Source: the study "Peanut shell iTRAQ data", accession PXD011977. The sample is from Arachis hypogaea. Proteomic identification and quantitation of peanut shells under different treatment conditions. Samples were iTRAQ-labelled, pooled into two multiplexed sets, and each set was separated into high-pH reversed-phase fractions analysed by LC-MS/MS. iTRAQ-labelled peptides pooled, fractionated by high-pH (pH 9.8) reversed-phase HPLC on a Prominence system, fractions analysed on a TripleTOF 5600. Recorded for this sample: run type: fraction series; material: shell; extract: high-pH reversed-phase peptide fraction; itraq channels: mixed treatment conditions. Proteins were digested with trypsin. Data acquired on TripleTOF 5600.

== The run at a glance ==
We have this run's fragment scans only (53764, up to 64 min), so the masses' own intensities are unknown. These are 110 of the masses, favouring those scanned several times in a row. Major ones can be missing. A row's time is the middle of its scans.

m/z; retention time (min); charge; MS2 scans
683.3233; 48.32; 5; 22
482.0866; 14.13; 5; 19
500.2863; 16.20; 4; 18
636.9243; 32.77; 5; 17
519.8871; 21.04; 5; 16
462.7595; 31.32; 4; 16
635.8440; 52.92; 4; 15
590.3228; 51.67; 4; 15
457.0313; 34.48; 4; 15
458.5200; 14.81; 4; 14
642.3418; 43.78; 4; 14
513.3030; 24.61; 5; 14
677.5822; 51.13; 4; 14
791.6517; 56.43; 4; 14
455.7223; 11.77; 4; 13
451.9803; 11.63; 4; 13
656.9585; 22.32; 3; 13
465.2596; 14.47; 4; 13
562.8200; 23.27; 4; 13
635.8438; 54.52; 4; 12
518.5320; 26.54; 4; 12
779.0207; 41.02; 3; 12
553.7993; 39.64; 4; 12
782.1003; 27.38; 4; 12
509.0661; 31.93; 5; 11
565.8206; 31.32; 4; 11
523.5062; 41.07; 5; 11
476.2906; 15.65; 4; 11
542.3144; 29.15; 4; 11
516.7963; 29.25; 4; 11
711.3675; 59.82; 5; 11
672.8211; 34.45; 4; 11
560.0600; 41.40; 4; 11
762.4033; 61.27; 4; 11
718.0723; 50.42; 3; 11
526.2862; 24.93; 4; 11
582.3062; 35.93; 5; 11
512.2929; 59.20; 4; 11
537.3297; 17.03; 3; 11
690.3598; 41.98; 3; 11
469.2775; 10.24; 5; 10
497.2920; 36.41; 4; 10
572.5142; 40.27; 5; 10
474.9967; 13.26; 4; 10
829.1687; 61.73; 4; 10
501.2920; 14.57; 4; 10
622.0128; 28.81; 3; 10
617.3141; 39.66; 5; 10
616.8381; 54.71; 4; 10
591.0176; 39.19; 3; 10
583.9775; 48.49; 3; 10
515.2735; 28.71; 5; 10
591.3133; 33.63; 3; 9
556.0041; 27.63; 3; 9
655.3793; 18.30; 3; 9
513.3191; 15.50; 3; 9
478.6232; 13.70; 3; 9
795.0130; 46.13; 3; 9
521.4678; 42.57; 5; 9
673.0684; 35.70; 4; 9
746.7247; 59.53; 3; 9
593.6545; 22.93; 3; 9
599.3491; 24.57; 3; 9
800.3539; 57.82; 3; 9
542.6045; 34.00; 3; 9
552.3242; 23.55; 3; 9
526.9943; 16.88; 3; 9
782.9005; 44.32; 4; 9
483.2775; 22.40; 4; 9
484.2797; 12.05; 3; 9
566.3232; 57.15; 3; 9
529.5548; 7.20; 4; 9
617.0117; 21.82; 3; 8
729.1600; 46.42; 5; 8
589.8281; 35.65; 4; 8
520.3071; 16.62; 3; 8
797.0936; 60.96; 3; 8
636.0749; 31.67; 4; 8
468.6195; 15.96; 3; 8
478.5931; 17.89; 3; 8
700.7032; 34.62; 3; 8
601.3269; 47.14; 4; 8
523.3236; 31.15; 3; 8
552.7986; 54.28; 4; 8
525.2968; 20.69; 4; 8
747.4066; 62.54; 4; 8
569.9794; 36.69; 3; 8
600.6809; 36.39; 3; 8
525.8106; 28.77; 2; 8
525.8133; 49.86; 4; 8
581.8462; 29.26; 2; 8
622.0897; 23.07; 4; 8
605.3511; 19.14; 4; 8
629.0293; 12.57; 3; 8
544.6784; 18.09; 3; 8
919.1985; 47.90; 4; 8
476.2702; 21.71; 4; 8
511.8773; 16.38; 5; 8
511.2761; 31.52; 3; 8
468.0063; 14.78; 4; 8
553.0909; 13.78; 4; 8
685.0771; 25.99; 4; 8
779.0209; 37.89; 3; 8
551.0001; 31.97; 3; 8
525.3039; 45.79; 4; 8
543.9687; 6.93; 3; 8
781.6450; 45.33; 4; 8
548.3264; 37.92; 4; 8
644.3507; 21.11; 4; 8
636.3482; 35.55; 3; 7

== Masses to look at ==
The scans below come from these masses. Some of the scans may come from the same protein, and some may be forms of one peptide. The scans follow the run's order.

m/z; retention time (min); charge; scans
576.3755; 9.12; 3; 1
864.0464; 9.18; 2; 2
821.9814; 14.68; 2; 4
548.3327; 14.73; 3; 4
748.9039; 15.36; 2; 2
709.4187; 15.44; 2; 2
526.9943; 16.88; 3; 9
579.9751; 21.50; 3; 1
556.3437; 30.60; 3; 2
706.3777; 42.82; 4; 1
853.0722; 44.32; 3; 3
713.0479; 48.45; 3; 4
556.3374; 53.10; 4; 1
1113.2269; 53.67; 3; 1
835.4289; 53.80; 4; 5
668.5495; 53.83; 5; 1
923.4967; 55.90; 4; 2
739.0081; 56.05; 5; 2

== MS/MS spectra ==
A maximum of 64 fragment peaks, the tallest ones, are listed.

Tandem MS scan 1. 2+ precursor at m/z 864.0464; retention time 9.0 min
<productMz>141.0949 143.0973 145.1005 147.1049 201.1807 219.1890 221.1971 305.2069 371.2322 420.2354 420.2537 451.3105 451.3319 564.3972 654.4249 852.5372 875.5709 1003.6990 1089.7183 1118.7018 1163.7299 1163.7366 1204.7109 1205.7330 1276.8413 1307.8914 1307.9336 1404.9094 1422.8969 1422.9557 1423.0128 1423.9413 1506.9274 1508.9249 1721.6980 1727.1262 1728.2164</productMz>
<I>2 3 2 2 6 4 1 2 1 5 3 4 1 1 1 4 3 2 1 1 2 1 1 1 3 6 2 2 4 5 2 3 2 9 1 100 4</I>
Candidate peptides:
* [iTRAQ8plex]-DK[iTRAQ8plex]PTLIK[iTRAQ8plex] (fairly confident)
Identified fragments:
y6+: 1307.8914
b1+: 420.2354
y1+: 451.3105
b2+: 852.5372
y5+: 875.5709
b5+: 1163.7299
y2+: 564.3972

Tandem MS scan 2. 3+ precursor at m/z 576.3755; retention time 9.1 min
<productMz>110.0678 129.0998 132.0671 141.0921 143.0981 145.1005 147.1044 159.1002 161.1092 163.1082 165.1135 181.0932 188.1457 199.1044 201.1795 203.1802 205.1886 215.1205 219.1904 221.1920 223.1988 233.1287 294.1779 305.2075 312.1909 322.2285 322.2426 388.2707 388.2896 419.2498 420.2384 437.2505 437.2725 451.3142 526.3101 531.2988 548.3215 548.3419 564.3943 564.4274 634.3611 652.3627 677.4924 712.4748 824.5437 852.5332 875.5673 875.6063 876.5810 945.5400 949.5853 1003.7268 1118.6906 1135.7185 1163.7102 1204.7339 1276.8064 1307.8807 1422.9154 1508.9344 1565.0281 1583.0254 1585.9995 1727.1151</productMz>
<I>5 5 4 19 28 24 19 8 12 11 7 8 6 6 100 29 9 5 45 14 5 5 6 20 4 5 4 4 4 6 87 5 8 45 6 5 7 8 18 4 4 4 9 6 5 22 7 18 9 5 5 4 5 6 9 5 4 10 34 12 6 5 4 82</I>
Same neutral mass as scan 1, in a different charge state and at about the same time. The peaks in common include scan 1's b1+, b2+, b5+, y1+, y2+, y5+ and y6+.
Candidate peptides:
* [iTRAQ8plex]-DK[iTRAQ8plex]PTLIK[iTRAQ8plex] (fairly confident)
Identified fragments:
b1+: 420.2384
precursor+: 1727.1151
y1+: 451.3142
b2+: 852.5332
tag ion: 305.2075
y2+: 564.3943
y6+: 1307.8807
b5+: 1163.7102
y3+: 677.4924
y5+: 875.5673
int PTL-H2O: 294.1779
a5+: 1135.7185
b3+: 949.5853
a2+: 824.5437
b6+: 1276.8064
int PTL: 312.1909

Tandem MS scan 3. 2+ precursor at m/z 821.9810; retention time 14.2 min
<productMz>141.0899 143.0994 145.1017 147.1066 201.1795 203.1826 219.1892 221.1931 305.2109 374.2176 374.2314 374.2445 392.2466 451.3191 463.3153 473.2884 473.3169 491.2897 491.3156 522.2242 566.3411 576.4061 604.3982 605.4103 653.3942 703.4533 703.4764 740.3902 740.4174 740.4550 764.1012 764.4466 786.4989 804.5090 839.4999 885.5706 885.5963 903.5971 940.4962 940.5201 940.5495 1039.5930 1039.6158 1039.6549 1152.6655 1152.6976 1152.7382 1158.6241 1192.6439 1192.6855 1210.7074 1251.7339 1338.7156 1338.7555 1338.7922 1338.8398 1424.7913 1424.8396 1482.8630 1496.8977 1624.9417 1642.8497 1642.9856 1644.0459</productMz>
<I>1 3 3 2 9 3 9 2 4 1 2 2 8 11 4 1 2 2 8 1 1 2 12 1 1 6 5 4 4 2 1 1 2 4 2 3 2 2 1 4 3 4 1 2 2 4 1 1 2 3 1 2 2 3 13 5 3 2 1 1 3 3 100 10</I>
Candidate peptides:
* [iTRAQ8plex]-SVIVTVSSDK[iTRAQ8plex] (confident)
Identified fragments:
precursor+: 1642.9856
b3+: 604.3982
y1+: 451.3191
b2+: 491.3156
b1+: 392.2466
b4+: 703.4764
b5+: 804.5090
y6+: 940.5201
y7+: 1039.5930
a2+: 463.3153
y4+: 740.4174
tag ion: 305.2109
b9+: 1192.6855
b6-H2O+: 885.5706
b5-H2O+: 786.4989
y9+: 1251.7339
a3+: 576.4061
b6+: 903.5971
y8+: 1152.6655
y2+: 566.3411

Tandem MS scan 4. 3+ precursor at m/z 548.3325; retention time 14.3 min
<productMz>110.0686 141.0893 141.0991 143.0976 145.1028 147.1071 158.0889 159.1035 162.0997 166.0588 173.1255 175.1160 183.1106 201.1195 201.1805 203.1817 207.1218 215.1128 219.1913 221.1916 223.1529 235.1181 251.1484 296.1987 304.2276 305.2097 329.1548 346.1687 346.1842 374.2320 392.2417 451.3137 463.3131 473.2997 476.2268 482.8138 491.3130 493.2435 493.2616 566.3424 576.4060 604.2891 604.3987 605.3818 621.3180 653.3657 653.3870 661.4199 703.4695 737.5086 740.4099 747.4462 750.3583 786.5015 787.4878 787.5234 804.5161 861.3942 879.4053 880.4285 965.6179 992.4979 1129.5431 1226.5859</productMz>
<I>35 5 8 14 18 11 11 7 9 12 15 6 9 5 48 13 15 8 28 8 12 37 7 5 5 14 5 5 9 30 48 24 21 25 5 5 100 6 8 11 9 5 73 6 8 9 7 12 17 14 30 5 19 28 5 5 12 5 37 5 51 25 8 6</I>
Same neutral mass as scan 3, at another charge and at about the same time. The peaks in common include scan 3's b1+, b2+, b3+, b4+, b5+, y1+, y2+ and y4+.
Candidate peptides:
* [iTRAQ8plex]-SVIVTVSSDK[iTRAQ8plex] (confident)
Identified fragments:
b2+: 491.3130
b3+: 604.3987
b1+: 392.2417
y4+: 740.4099
b5-H2O+: 786.5015
b2-H2O+: 473.2997
y1+: 451.3137
a2+: 463.3131
b4+: 703.4695
b5+: 804.5161
y2+: 566.3424
a3+: 576.4060
y3+: 653.3870
Probable second peptide in the scan: [iTRAQ8plex]-K[iTRAQ8plex]LDPHIEEQFGGGR, 4+, precursor 548.56. Ions: y4+ 346.1842, y7+ 750.3583, y10+ 1129.5431, y11+ 1226.5859

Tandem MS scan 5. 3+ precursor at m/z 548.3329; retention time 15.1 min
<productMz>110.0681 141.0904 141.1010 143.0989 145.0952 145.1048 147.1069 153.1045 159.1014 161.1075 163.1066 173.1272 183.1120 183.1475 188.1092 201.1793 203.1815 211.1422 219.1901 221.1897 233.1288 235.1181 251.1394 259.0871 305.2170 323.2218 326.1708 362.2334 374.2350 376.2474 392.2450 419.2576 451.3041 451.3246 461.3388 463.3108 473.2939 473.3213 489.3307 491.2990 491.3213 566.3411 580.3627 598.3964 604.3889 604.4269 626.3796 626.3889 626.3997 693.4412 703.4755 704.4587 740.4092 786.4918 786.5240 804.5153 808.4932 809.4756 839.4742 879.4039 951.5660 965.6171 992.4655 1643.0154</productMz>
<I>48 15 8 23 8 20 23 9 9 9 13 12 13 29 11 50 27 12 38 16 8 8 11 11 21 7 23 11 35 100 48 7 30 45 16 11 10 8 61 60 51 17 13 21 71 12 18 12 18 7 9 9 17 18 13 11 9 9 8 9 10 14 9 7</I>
The same precursor as scan 4. The peaks in common include that scan's b1+, b2+, b3+, b4+, b5+, y1+, y2+ and y4+.
Candidate peptides:
* [iTRAQ8plex]-SVIVTVSSDK[iTRAQ8plex] (confident)
Identified fragments:
b3+: 604.3889
b2+: 491.3213
b1+: 392.2450
y1+: 451.3246
b5-H2O+: 786.4918
y9++: 626.3796
y2+: 566.3411
y4+: 740.4092
a2+: 463.3108
b5+: 804.5153
b2-H2O+: 473.2939
b4+: 703.4755
y5+: 839.4742

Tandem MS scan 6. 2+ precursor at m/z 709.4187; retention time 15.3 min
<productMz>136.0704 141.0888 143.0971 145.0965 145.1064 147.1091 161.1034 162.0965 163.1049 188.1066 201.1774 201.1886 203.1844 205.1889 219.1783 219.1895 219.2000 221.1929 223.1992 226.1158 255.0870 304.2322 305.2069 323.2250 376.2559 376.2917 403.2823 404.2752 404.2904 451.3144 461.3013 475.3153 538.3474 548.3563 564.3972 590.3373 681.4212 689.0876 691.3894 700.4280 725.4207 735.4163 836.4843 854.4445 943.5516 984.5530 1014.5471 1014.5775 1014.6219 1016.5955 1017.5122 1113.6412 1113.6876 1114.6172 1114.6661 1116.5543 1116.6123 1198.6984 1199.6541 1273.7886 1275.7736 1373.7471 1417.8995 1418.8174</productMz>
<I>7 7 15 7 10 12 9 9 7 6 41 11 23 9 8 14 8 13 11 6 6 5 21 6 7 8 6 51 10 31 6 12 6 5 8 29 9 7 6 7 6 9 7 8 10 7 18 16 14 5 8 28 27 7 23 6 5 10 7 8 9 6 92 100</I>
Candidate peptides:
* [iTRAQ8plex]-VADYTLK[iTRAQ8plex] (confident)
Identified fragments:
b1+: 404.2752
y1+: 451.3144
b3+: 590.3373
y6+: 1014.5775
b2+: 475.3153
y5+: 943.5516
b5+: 854.4445
y2+: 564.3972
a1+: 376.2917
precursor-H2O++: 700.4280

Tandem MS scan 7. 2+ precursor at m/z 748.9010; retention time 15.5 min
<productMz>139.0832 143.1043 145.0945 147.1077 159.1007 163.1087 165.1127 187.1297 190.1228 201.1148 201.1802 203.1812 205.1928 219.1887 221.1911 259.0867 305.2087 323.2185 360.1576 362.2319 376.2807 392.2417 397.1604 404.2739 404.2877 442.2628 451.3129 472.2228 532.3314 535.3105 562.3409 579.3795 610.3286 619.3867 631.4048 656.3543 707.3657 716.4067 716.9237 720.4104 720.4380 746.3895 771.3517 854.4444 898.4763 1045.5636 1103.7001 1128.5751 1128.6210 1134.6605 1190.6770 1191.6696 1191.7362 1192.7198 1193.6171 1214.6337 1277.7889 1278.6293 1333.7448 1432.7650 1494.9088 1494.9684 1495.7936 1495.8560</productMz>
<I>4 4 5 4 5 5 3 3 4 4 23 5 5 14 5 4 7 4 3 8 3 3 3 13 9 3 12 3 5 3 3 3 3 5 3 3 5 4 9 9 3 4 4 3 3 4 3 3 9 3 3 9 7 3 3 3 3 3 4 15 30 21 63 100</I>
Candidate peptides:
* [iTRAQ8plex]-M[Oxidation]FGDFQK[iTRAQ8plex] (fairly confident)
Identified fragments:
y1+: 451.3129
tag ion: 305.2087
y6+: 1045.5636
b4+: 771.3517
b2-CH4SO+: 535.3105
y2-NH3+: 562.3409
y2+: 579.3795
y5+: 898.4763

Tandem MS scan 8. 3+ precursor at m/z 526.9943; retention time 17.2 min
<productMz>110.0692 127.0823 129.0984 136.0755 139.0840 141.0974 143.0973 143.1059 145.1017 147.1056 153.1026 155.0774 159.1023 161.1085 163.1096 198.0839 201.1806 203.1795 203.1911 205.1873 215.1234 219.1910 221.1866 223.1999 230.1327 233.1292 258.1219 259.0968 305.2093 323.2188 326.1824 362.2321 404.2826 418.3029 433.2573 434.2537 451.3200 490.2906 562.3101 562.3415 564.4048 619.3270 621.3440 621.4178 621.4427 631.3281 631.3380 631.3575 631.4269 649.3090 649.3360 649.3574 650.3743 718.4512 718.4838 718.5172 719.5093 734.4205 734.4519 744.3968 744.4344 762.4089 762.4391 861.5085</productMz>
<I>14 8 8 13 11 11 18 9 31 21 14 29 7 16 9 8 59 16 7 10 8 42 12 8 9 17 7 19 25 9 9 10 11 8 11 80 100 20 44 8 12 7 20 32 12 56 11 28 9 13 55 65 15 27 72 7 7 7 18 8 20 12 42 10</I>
Candidate peptides:
* [iTRAQ8plex]-EQSIVPGIK[iTRAQ8plex] (confident)
Identified fragments:
y1+: 451.3200
b1+: 434.2537
y4+: 718.4838
b3+: 649.3360
b2+: 562.3101
b4+: 762.4391
y3+: 621.4178
a3+: 621.3440
y2+: 564.4048
b3-H2O+: 631.3380
b5+: 861.5085

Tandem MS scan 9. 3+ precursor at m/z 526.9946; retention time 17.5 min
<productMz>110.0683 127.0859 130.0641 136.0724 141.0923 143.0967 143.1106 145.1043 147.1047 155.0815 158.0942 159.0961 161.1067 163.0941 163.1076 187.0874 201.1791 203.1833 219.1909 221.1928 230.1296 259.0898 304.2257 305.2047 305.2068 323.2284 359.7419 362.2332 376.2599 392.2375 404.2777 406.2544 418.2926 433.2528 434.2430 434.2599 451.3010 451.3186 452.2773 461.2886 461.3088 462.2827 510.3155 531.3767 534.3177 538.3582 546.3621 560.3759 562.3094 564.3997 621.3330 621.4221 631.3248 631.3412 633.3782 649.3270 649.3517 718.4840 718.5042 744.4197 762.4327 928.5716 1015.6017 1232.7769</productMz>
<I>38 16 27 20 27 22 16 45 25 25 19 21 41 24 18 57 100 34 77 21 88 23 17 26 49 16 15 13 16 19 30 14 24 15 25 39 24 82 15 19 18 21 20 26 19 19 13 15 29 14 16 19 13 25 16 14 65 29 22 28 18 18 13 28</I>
Same precursor as scan 8 and at about the same time. Recurring here: that scan's b1+, b2+, b3+, b4+, y1+, y2+, y3+ and y4+.
Candidate peptides:
* [iTRAQ8plex]-EQSIVPGIK[iTRAQ8plex] (confident)
Identified fragments:
y1+: 451.3186
b3+: 649.3517
b1+: 434.2599
y4+: 718.4840
b2+: 562.3094
b4-H2O+: 744.4197
b3-H2O+: 631.3412
y3+: 621.4221
a2+: 534.3177
b4+: 762.4327
y4++: 359.7419
a1+: 406.2544
y2+: 564.3997

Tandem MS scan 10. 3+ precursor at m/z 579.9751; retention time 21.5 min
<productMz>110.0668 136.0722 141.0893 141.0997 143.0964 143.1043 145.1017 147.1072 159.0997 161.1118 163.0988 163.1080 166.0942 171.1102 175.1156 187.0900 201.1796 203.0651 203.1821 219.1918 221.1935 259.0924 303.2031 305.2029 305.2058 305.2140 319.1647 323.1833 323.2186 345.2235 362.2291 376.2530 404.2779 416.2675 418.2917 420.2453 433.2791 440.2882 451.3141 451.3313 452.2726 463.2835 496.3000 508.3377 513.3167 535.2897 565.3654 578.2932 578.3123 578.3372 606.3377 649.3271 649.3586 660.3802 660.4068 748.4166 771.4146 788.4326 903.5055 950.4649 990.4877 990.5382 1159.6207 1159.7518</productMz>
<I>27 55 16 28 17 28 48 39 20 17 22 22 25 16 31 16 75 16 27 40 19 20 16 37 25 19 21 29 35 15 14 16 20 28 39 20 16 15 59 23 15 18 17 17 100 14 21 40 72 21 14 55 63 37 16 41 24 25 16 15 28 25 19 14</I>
Candidate peptides:
* [iTRAQ8plex]-SADAVSDQFPAGLR (confident)
Identified fragments:
y5+: 513.3167
b3+: 578.3123
b4+: 649.3586
b5+: 748.4166
y6+: 660.3802
y1+: 175.1156
y9+: 990.4877
y4+: 416.2675
y7+: 788.4326
y7-NH3+: 771.4146
tag ion: 305.2140
b2+: 463.2835
b7+: 950.4649
y3+: 345.2235

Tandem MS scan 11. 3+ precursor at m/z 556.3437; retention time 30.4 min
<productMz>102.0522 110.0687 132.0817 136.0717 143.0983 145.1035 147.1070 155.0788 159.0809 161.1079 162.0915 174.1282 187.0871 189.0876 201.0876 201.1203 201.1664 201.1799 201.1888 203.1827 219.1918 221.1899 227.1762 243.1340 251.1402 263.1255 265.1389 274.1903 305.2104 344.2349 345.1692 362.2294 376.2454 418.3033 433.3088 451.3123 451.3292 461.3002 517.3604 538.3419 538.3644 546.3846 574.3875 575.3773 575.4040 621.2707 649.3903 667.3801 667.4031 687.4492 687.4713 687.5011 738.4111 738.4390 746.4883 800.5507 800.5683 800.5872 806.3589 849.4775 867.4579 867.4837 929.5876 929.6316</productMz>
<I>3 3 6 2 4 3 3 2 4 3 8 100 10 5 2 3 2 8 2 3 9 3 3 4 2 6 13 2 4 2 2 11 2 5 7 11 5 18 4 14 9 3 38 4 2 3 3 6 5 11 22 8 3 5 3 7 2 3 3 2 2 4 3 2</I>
Candidate peptides:
* [iTRAQ8plex]-GVLLLEAESK[iTRAQ8plex] (confident)
Identified fragments:
b3+: 574.3875
b4+: 687.4713
b2+: 461.3002
y2+: 538.3419
y1+: 451.3123
b1+: 362.2294
b5+: 800.5507
a2+: 433.3088
y4+: 738.4390
y3+: 667.4031
y5+: 867.4837
tag ion: 305.2104
b6+: 929.5876
a3+: 546.3846
y3-H2O+: 649.3903
y5-H2O+: 849.4775

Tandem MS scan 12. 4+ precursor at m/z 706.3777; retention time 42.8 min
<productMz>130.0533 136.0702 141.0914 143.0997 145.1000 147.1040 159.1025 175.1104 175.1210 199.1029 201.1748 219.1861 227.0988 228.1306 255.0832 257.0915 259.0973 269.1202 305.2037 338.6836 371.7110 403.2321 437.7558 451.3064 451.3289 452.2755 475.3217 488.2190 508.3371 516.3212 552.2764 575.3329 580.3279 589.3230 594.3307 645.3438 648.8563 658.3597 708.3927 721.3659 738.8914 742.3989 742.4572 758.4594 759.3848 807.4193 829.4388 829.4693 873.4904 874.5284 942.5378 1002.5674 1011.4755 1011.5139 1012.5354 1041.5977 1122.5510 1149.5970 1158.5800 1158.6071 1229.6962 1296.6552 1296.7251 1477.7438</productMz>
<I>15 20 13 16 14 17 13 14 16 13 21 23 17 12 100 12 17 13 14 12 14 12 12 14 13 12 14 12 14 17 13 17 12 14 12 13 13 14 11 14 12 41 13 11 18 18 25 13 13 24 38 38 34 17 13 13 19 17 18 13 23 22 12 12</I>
Candidate peptides:
* [iTRAQ8plex]-FHSVVQFM[Oxidation]PTVSTVLSPEIVER (confident)
Identified fragments:
y6+: 742.3989
b6+: 1002.5674
y8+: 942.5378
y7+: 829.4388
y11+: 1229.6962
b8+: 1296.6552
b7++: 575.3329
y4+: 516.3212
y1+: 175.1210
y6++: 371.7110
b3-H2O+: 658.3597
y9+: 1041.5977
y5+: 645.3438
b10-NH3+: 1477.7438
b5++: 437.7558
b3++: 338.6836
b1+: 452.2755
b10-H2O++: 738.8914
y3+: 403.2321

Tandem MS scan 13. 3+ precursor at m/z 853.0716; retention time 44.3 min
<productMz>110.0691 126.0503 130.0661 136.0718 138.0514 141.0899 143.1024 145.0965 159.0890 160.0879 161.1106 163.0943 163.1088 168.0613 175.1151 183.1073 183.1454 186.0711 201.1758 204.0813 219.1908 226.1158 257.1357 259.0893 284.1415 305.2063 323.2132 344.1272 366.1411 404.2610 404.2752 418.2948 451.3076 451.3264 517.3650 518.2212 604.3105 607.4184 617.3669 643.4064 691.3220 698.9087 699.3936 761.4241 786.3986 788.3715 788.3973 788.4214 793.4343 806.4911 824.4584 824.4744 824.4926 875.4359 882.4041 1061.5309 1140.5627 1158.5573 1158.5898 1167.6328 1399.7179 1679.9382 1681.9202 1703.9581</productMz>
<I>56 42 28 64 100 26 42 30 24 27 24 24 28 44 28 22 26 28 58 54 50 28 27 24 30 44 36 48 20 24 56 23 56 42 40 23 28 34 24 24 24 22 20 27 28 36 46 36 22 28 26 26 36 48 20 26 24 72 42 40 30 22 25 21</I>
Candidate peptides:
* [iTRAQ8plex]-VLGSYPMDMTPWSPSASPSSR (fairly confident)
Identified fragments:
y11+: 1158.5573
b1+: 404.2752
y9+: 875.4359
y8+: 788.3973
b2+: 517.3650
b10+: 1399.7179
y6+: 604.3105
b5-H2O+: 806.4911
b5+: 824.4744
immonium W: 159.0890
b4-H2O+: 643.4064
y11-H2O+: 1140.5627

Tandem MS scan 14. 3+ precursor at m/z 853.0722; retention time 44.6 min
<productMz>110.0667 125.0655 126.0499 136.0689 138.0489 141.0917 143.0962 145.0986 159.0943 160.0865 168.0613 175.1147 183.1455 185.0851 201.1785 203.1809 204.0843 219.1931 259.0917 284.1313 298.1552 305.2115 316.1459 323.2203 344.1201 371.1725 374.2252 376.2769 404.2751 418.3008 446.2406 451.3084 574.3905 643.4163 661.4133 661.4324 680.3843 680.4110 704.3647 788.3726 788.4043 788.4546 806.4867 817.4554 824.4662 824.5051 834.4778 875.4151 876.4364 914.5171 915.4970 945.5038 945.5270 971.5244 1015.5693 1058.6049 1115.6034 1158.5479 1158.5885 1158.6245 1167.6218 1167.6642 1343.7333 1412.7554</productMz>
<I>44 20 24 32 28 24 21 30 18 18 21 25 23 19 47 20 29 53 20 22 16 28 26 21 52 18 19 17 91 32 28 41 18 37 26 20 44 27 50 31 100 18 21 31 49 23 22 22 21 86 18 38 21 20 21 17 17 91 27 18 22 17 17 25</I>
The same precursor as scan 13 and at about the same time. The peaks in common include scan 13's b1+, b5+, y8+ and y11+.
Candidate peptides:
* [iTRAQ8plex]-VLGSYPMDMTPWSPSASPSSR (fairly confident)
Identified fragments:
y8+: 788.4043
y11+: 1158.5479
b1+: 404.2751
b5+: 824.4662
b4-H2O+: 643.4163
tag ion: 305.2115
y4+: 446.2406
b4+: 661.4133
y1+: 175.1147
b8+: 1167.6218
y9+: 875.4151
b5-H2O+: 806.4867
immonium W: 159.0943
int PWS: 371.1725
b3+: 574.3905
a1+: 376.2769
Probable second peptide in the scan: [iTRAQ8plex]-LFDHQLGLDSLTPISSIQNR, 3+, precursor 853.45. Ions: b3+ 680.3843, y6+ 704.3647, b5+ 945.5038, b7+ 1115.6034

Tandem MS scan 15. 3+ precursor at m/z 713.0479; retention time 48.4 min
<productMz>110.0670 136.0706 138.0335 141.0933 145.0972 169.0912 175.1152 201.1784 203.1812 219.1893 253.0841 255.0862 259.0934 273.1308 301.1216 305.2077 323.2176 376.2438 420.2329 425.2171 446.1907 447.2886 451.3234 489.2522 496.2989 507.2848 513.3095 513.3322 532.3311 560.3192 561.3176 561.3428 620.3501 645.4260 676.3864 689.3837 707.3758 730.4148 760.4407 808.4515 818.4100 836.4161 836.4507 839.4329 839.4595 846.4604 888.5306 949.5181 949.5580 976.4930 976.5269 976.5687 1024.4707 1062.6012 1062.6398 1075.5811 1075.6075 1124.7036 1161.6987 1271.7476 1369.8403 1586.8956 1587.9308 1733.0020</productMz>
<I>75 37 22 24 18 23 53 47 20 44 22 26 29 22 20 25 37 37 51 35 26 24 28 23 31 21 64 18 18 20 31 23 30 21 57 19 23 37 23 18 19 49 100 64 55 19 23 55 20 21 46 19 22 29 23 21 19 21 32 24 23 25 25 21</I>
Candidate peptides:
* [iTRAQ8plex]-DSLSEILVHYYPLAGR (confident)
Identified fragments:
y7+: 839.4329
y5+: 513.3095
y6+: 676.3864
b6+: 949.5181
y1+: 175.1152
b1+: 420.2329
b5+: 836.4161
b3+: 620.3501
b7+: 1062.6012
tag ion: 305.2077
b2-H2O+: 489.2522
b4+: 707.3758
y9+: 1075.5811
y8+: 976.4930
b5-H2O+: 818.4100
b4-H2O+: 689.3837

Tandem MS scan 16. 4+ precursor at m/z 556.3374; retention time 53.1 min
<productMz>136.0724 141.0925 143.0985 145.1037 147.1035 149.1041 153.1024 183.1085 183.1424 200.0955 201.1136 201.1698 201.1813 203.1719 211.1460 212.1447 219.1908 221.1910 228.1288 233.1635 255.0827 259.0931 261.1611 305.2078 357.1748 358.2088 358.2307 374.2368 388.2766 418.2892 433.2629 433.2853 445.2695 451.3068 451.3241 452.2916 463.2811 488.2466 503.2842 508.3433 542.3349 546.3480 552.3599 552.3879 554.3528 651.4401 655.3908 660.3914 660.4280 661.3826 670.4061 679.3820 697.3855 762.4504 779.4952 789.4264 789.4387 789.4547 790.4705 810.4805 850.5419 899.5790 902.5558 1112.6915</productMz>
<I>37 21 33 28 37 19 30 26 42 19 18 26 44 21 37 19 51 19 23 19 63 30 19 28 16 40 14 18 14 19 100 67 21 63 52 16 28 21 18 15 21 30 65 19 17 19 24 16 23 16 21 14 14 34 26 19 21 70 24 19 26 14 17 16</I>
Candidate peptides:
* [iTRAQ8plex]-QINELPLFLAQVTK[iTRAQ8plex] (confident)
Identified fragments:
b1+: 433.2629
y2+: 552.3599
y1+: 451.3241
b2+: 546.3480
y4+: 779.4952
y5+: 850.5419
b4+: 789.4387
y3+: 651.4401
b3+: 660.3914

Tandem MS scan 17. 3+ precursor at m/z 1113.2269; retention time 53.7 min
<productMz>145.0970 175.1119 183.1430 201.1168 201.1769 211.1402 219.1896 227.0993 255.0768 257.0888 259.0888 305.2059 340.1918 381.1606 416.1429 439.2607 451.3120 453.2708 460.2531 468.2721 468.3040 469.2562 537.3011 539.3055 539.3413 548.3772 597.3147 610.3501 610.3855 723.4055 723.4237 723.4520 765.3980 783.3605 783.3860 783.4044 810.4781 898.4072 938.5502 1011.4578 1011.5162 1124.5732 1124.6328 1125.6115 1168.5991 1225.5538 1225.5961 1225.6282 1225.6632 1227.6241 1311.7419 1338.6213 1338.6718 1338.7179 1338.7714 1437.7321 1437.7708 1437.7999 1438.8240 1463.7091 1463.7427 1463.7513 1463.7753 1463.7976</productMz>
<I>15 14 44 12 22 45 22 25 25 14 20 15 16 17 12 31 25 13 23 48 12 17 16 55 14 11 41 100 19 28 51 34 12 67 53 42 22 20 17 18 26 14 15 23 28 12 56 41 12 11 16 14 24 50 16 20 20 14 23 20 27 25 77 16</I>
Candidate peptides:
* [iTRAQ8plex]-YAAISQDNGLVPIVEPEILLDGEHGIDR (fairly confident)
Identified fragments:
b3+: 610.3501
b2+: 539.3055
y7+: 783.3860
b4+: 723.4237
b1+: 468.2721
y5+: 597.3147
y13+: 1463.7513
y4+: 460.2531
b5+: 810.4781
y8+: 898.4072
y10+: 1124.5732
int PEIL: 453.2708

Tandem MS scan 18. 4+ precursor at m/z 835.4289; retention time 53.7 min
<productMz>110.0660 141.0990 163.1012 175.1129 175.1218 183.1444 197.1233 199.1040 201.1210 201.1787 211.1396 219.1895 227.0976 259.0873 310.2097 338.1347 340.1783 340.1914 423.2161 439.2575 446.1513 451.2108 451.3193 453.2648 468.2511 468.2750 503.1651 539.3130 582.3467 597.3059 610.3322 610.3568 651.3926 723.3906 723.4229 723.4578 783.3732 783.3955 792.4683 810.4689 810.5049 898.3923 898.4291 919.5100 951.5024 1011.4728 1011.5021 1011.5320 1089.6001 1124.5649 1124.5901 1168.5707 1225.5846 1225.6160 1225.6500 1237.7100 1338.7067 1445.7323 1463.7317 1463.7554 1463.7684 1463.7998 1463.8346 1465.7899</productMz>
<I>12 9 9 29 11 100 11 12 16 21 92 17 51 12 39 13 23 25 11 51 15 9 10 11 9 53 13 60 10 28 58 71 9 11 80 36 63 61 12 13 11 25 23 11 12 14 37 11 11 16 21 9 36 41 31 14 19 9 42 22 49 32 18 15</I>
Compared with scan 17, this peptide measures about 1.03 Da heavier. Recurring here: scan 17's b3+, b4+, b5+, y5+, y7+, y8+, y10+ and y13+.
Candidate peptides:
* [iTRAQ8plex]-YAAISQDN[Deamidated]GLVPIVEPEILLDGEHGIDR (fairly confident)
Identified fragments:
b4+: 723.4229
b3+: 610.3568
y7+: 783.3732
b2+: 539.3130
y11-H2O++: 610.3322
b1+: 468.2750
int PIVE: 439.2575
int LVP: 310.2097
b9+: 1225.5846
y5+: 597.3059
y8+: 898.3923
y13+: 1463.7554
b10+: 1338.7067
y10+: 1124.5649
int SQDN[Deamidated]: 446.1513
y9+: 1011.4728
b5+: 810.4689
b5-H2O+: 792.4683
y17++: 951.5024
y1+: 175.1218
a3+: 582.3467
b8+: 1168.5707
y13-H2O+: 1445.7323

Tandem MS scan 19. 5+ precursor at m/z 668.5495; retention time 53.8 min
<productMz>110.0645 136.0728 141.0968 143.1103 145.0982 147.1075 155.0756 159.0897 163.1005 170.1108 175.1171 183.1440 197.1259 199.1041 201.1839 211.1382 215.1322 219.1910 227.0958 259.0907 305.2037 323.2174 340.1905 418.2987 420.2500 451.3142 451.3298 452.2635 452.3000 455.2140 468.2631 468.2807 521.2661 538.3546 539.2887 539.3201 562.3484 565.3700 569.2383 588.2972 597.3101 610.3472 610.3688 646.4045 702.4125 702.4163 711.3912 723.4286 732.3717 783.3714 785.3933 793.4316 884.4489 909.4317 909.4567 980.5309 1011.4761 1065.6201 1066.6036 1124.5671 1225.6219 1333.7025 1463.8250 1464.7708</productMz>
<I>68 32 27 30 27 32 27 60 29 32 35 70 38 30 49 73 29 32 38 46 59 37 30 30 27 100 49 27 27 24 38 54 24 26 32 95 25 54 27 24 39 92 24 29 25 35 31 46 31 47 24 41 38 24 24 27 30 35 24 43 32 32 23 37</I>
Same neutral mass as scan 18, at another charge and at about the same time. Recurring here: that scan's b2+, b3+, b4+, y1+, y5+, y7+, y9+ and y10+.
Candidate peptides:
* [iTRAQ8plex]-YAAISQDN[Deamidated]GLVPIVEPEILLDGEHGIDR (leaning)
* [iTRAQ8plex]-YAAISQDNGLVPIVEPEILLDGEHGIDR picked at isotope +1 (doubtful)
The extra dalton could be deamidation or an isotope peak.
Identified fragments, assuming the first:
b2+: 539.3201
b3+: 610.3472
b1+: 468.2807
y7+: 783.3714
b4+: 723.4286
y10+: 1124.5671
y5+: 597.3101
y1+: 175.1171
immonium Y: 136.0728
b9+: 1225.6219
y13++: 732.3717
y9+: 1011.4761
int VEPE: 455.2140

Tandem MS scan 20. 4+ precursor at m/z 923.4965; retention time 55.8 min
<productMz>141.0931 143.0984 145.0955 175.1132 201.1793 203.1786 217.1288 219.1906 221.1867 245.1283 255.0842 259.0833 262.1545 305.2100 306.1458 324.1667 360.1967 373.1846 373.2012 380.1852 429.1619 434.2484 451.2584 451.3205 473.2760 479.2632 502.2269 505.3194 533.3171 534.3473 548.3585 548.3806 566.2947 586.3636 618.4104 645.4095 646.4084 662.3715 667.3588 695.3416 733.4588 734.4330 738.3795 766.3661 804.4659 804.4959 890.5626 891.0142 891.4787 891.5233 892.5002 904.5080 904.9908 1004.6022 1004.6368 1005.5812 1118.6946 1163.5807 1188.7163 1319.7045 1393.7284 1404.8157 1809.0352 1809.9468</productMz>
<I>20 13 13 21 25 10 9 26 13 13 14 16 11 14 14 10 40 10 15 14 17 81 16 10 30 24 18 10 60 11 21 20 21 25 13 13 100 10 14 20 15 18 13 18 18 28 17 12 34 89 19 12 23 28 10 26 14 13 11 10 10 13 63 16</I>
Candidate peptides:
* [iTRAQ8plex]-EVLPFQEGDGK[iTRAQ8plex]PPQGVSEALLSAFLIGQR (fairly confident)
Identified fragments:
b3+: 646.4084
b1+: 434.2484
b11+: 1809.0352
b2+: 533.3171
y3+: 360.1967
y4+: 473.2760
y9+: 1004.6022
y5+: 586.3636
b11++: 904.9908
y7+: 804.4659
int PFQE: 502.2269
tag ion: 305.2100
a3+: 618.4104
y11+: 1188.7163
int GDGK[iTRAQ8plex]: 662.3715
a2+: 505.3194
int PFQ: 373.1846
b9+: 1319.7045

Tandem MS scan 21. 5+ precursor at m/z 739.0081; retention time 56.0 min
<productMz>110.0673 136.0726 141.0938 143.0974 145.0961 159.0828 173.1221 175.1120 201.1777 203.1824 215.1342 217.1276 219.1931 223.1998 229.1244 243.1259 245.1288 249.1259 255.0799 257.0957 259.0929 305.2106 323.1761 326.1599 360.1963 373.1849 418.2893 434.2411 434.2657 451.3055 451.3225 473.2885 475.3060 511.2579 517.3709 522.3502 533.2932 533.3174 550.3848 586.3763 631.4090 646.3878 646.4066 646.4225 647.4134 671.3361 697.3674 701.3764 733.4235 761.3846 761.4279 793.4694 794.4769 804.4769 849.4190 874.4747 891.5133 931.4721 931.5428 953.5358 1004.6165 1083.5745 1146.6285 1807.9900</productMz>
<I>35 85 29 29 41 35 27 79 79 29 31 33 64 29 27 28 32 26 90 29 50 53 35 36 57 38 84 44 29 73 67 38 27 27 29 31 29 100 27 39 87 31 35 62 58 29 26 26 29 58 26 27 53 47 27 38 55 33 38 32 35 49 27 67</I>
Same neutral mass as scan 20, in a different charge state and at about the same time. Recurring here: that scan's b2+, b3+, y3+, y5+ and y7+.
Candidate peptides:
* [iTRAQ8plex]-EVLPFQEGDGK[iTRAQ8plex]PPQGVSEALLSAFLIGQR (fairly confident)
Identified fragments:
b2+: 533.3174
y3+: 360.1963
y8+: 891.5133
y7+: 804.4769
y5+: 586.3763
y4+: 473.2885
y8-NH3+: 874.4747
b3+: 646.4066
b12++: 953.5358
b1+: 434.2657
y6+: 733.4235

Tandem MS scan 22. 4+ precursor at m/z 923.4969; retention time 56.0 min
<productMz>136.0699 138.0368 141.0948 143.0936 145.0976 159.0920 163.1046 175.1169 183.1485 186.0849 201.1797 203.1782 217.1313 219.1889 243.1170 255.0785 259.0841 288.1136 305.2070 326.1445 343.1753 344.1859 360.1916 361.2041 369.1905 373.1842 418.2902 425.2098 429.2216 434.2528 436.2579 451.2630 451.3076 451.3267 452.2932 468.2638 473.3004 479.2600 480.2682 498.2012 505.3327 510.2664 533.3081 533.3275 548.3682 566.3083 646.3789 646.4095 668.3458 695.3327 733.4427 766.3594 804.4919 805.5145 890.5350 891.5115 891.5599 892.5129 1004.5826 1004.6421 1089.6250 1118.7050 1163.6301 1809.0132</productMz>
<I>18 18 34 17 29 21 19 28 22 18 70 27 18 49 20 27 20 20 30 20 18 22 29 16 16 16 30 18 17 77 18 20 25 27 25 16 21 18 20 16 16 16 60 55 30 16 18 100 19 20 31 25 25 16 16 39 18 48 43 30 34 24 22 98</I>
Same precursor as scan 20 and at about the same time. Recurring here: that scan's b1+, b2+, b3+, b11+ and y9+.
Candidate peptides:
* [iTRAQ8plex]-EVLPFQEGDGK[iTRAQ8plex]PPQGVSEALLSAFLIGQR (fairly confident)
Identified fragments:
b3+: 646.4095
b11+: 1809.0132
b1+: 434.2528
b2+: 533.3275
y9+: 1004.5826
y8+: 891.5115
y6+: 733.4427
y1+: 175.1169
y7+: 804.4919
y3-NH3+: 343.1753
a2+: 505.3327
b5+: 890.5350

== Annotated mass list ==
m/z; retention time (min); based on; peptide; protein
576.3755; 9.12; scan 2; [iTRAQ8plex]-DK[iTRAQ8plex]PTLIK[iTRAQ8plex]; transketolase (A0A444XUY6)
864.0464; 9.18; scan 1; [iTRAQ8plex]-DK[iTRAQ8plex]PTLIK[iTRAQ8plex]; transketolase (A0A444XUY6)
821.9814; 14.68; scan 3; [iTRAQ8plex]-SVIVTVSSDK[iTRAQ8plex]; ATP synthase subunit gamma (A0A445B3M2)
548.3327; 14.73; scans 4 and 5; [iTRAQ8plex]-SVIVTVSSDK[iTRAQ8plex]; ATP synthase subunit gamma (A0A445B3M2)
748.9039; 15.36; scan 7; [iTRAQ8plex]-M[Oxidation]FGDFQK[iTRAQ8plex]; transketolase (A0A444XUY6)
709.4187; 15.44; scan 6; [iTRAQ8plex]-VADYTLK[iTRAQ8plex]; Fructose-bisphosphate aldolase (A0A445E365)
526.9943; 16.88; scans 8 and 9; [iTRAQ8plex]-EQSIVPGIK[iTRAQ8plex]; Fructose-bisphosphate aldolase (A0A445E365)
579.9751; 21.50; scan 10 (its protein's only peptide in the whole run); [iTRAQ8plex]-SADAVSDQFPAGLR; Two-component response regulator (A0A445AWS1) (rests on one peptide)
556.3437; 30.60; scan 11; [iTRAQ8plex]-GVLLLEAESK[iTRAQ8plex]; Spermidine hydroxycinnamoyl transferase (A0A444Z027)
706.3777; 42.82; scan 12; [iTRAQ8plex]-FHSVVQFM[Oxidation]PTVSTVLSPEIVER; ATP synthase subunit gamma (A0A445B3M2)
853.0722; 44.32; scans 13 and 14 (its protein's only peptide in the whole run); [iTRAQ8plex]-VLGSYPMDMTPWSPSASPSSR; Arogenate dehydratase (A0A445AAH7) (rests on one peptide)
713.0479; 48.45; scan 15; [iTRAQ8plex]-DSLSEILVHYYPLAGR; Spermidine hydroxycinnamoyl transferase (A0A444Z027)
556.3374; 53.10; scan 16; [iTRAQ8plex]-QINELPLFLAQVTK[iTRAQ8plex]; Spermidine hydroxycinnamoyl transferase (A0A444Z027)
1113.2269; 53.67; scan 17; [iTRAQ8plex]-YAAISQDNGLVPIVEPEILLDGEHGIDR; Fructose-bisphosphate aldolase (A0A445E365)
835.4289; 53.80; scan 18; [iTRAQ8plex]-YAAISQDN[Deamidated]GLVPIVEPEILLDGEHGIDR; Fructose-bisphosphate aldolase (A0A445E365)
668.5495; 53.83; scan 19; [iTRAQ8plex]-YAAISQDN[Deamidated]GLVPIVEPEILLDGEHGIDR (uncertain); Fructose-bisphosphate aldolase (A0A445E365)
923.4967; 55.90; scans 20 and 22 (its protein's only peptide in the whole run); [iTRAQ8plex]-EVLPFQEGDGK[iTRAQ8plex]PPQGVSEALLSAFLIGQR; Anthranilate phosphoribosyltransferase (A0A445DPT5) (rests on one peptide)
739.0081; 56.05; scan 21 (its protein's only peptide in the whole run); [iTRAQ8plex]-EVLPFQEGDGK[iTRAQ8plex]PPQGVSEALLSAFLIGQR; Anthranilate phosphoribosyltransferase (A0A445DPT5) (rests on one peptide)

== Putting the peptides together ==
- Scans 1, 2 and 7: 2 peptides of transketolase (Ahy_B09g099515, A0A444XUY6). These scans cover residues 335-341 and 488-494 of its 761 residues.
- Scans 3, 4, 5 and 12: 2 peptides of ATP synthase subunit gamma (Ahy_A10g047851, A0A445B3M2). These scans cover residues 103-112 and 201-222 of its 321 residues.
- Scans 6, 8, 9, 17, 18 and 19: 3 peptides of Fructose-bisphosphate aldolase (Ahy_A03g016352, A0A445E365). These scans cover residues 142-150, 215-242 and 290-296 of its 402 residues.
- Scans 11, 15 and 16: 3 peptides of Spermidine hydroxycinnamoyl transferase (Ahy_B05g074902, A0A444Z027). These scans cover residues 67-82, 99-108 and 136-149 of its 482 residues.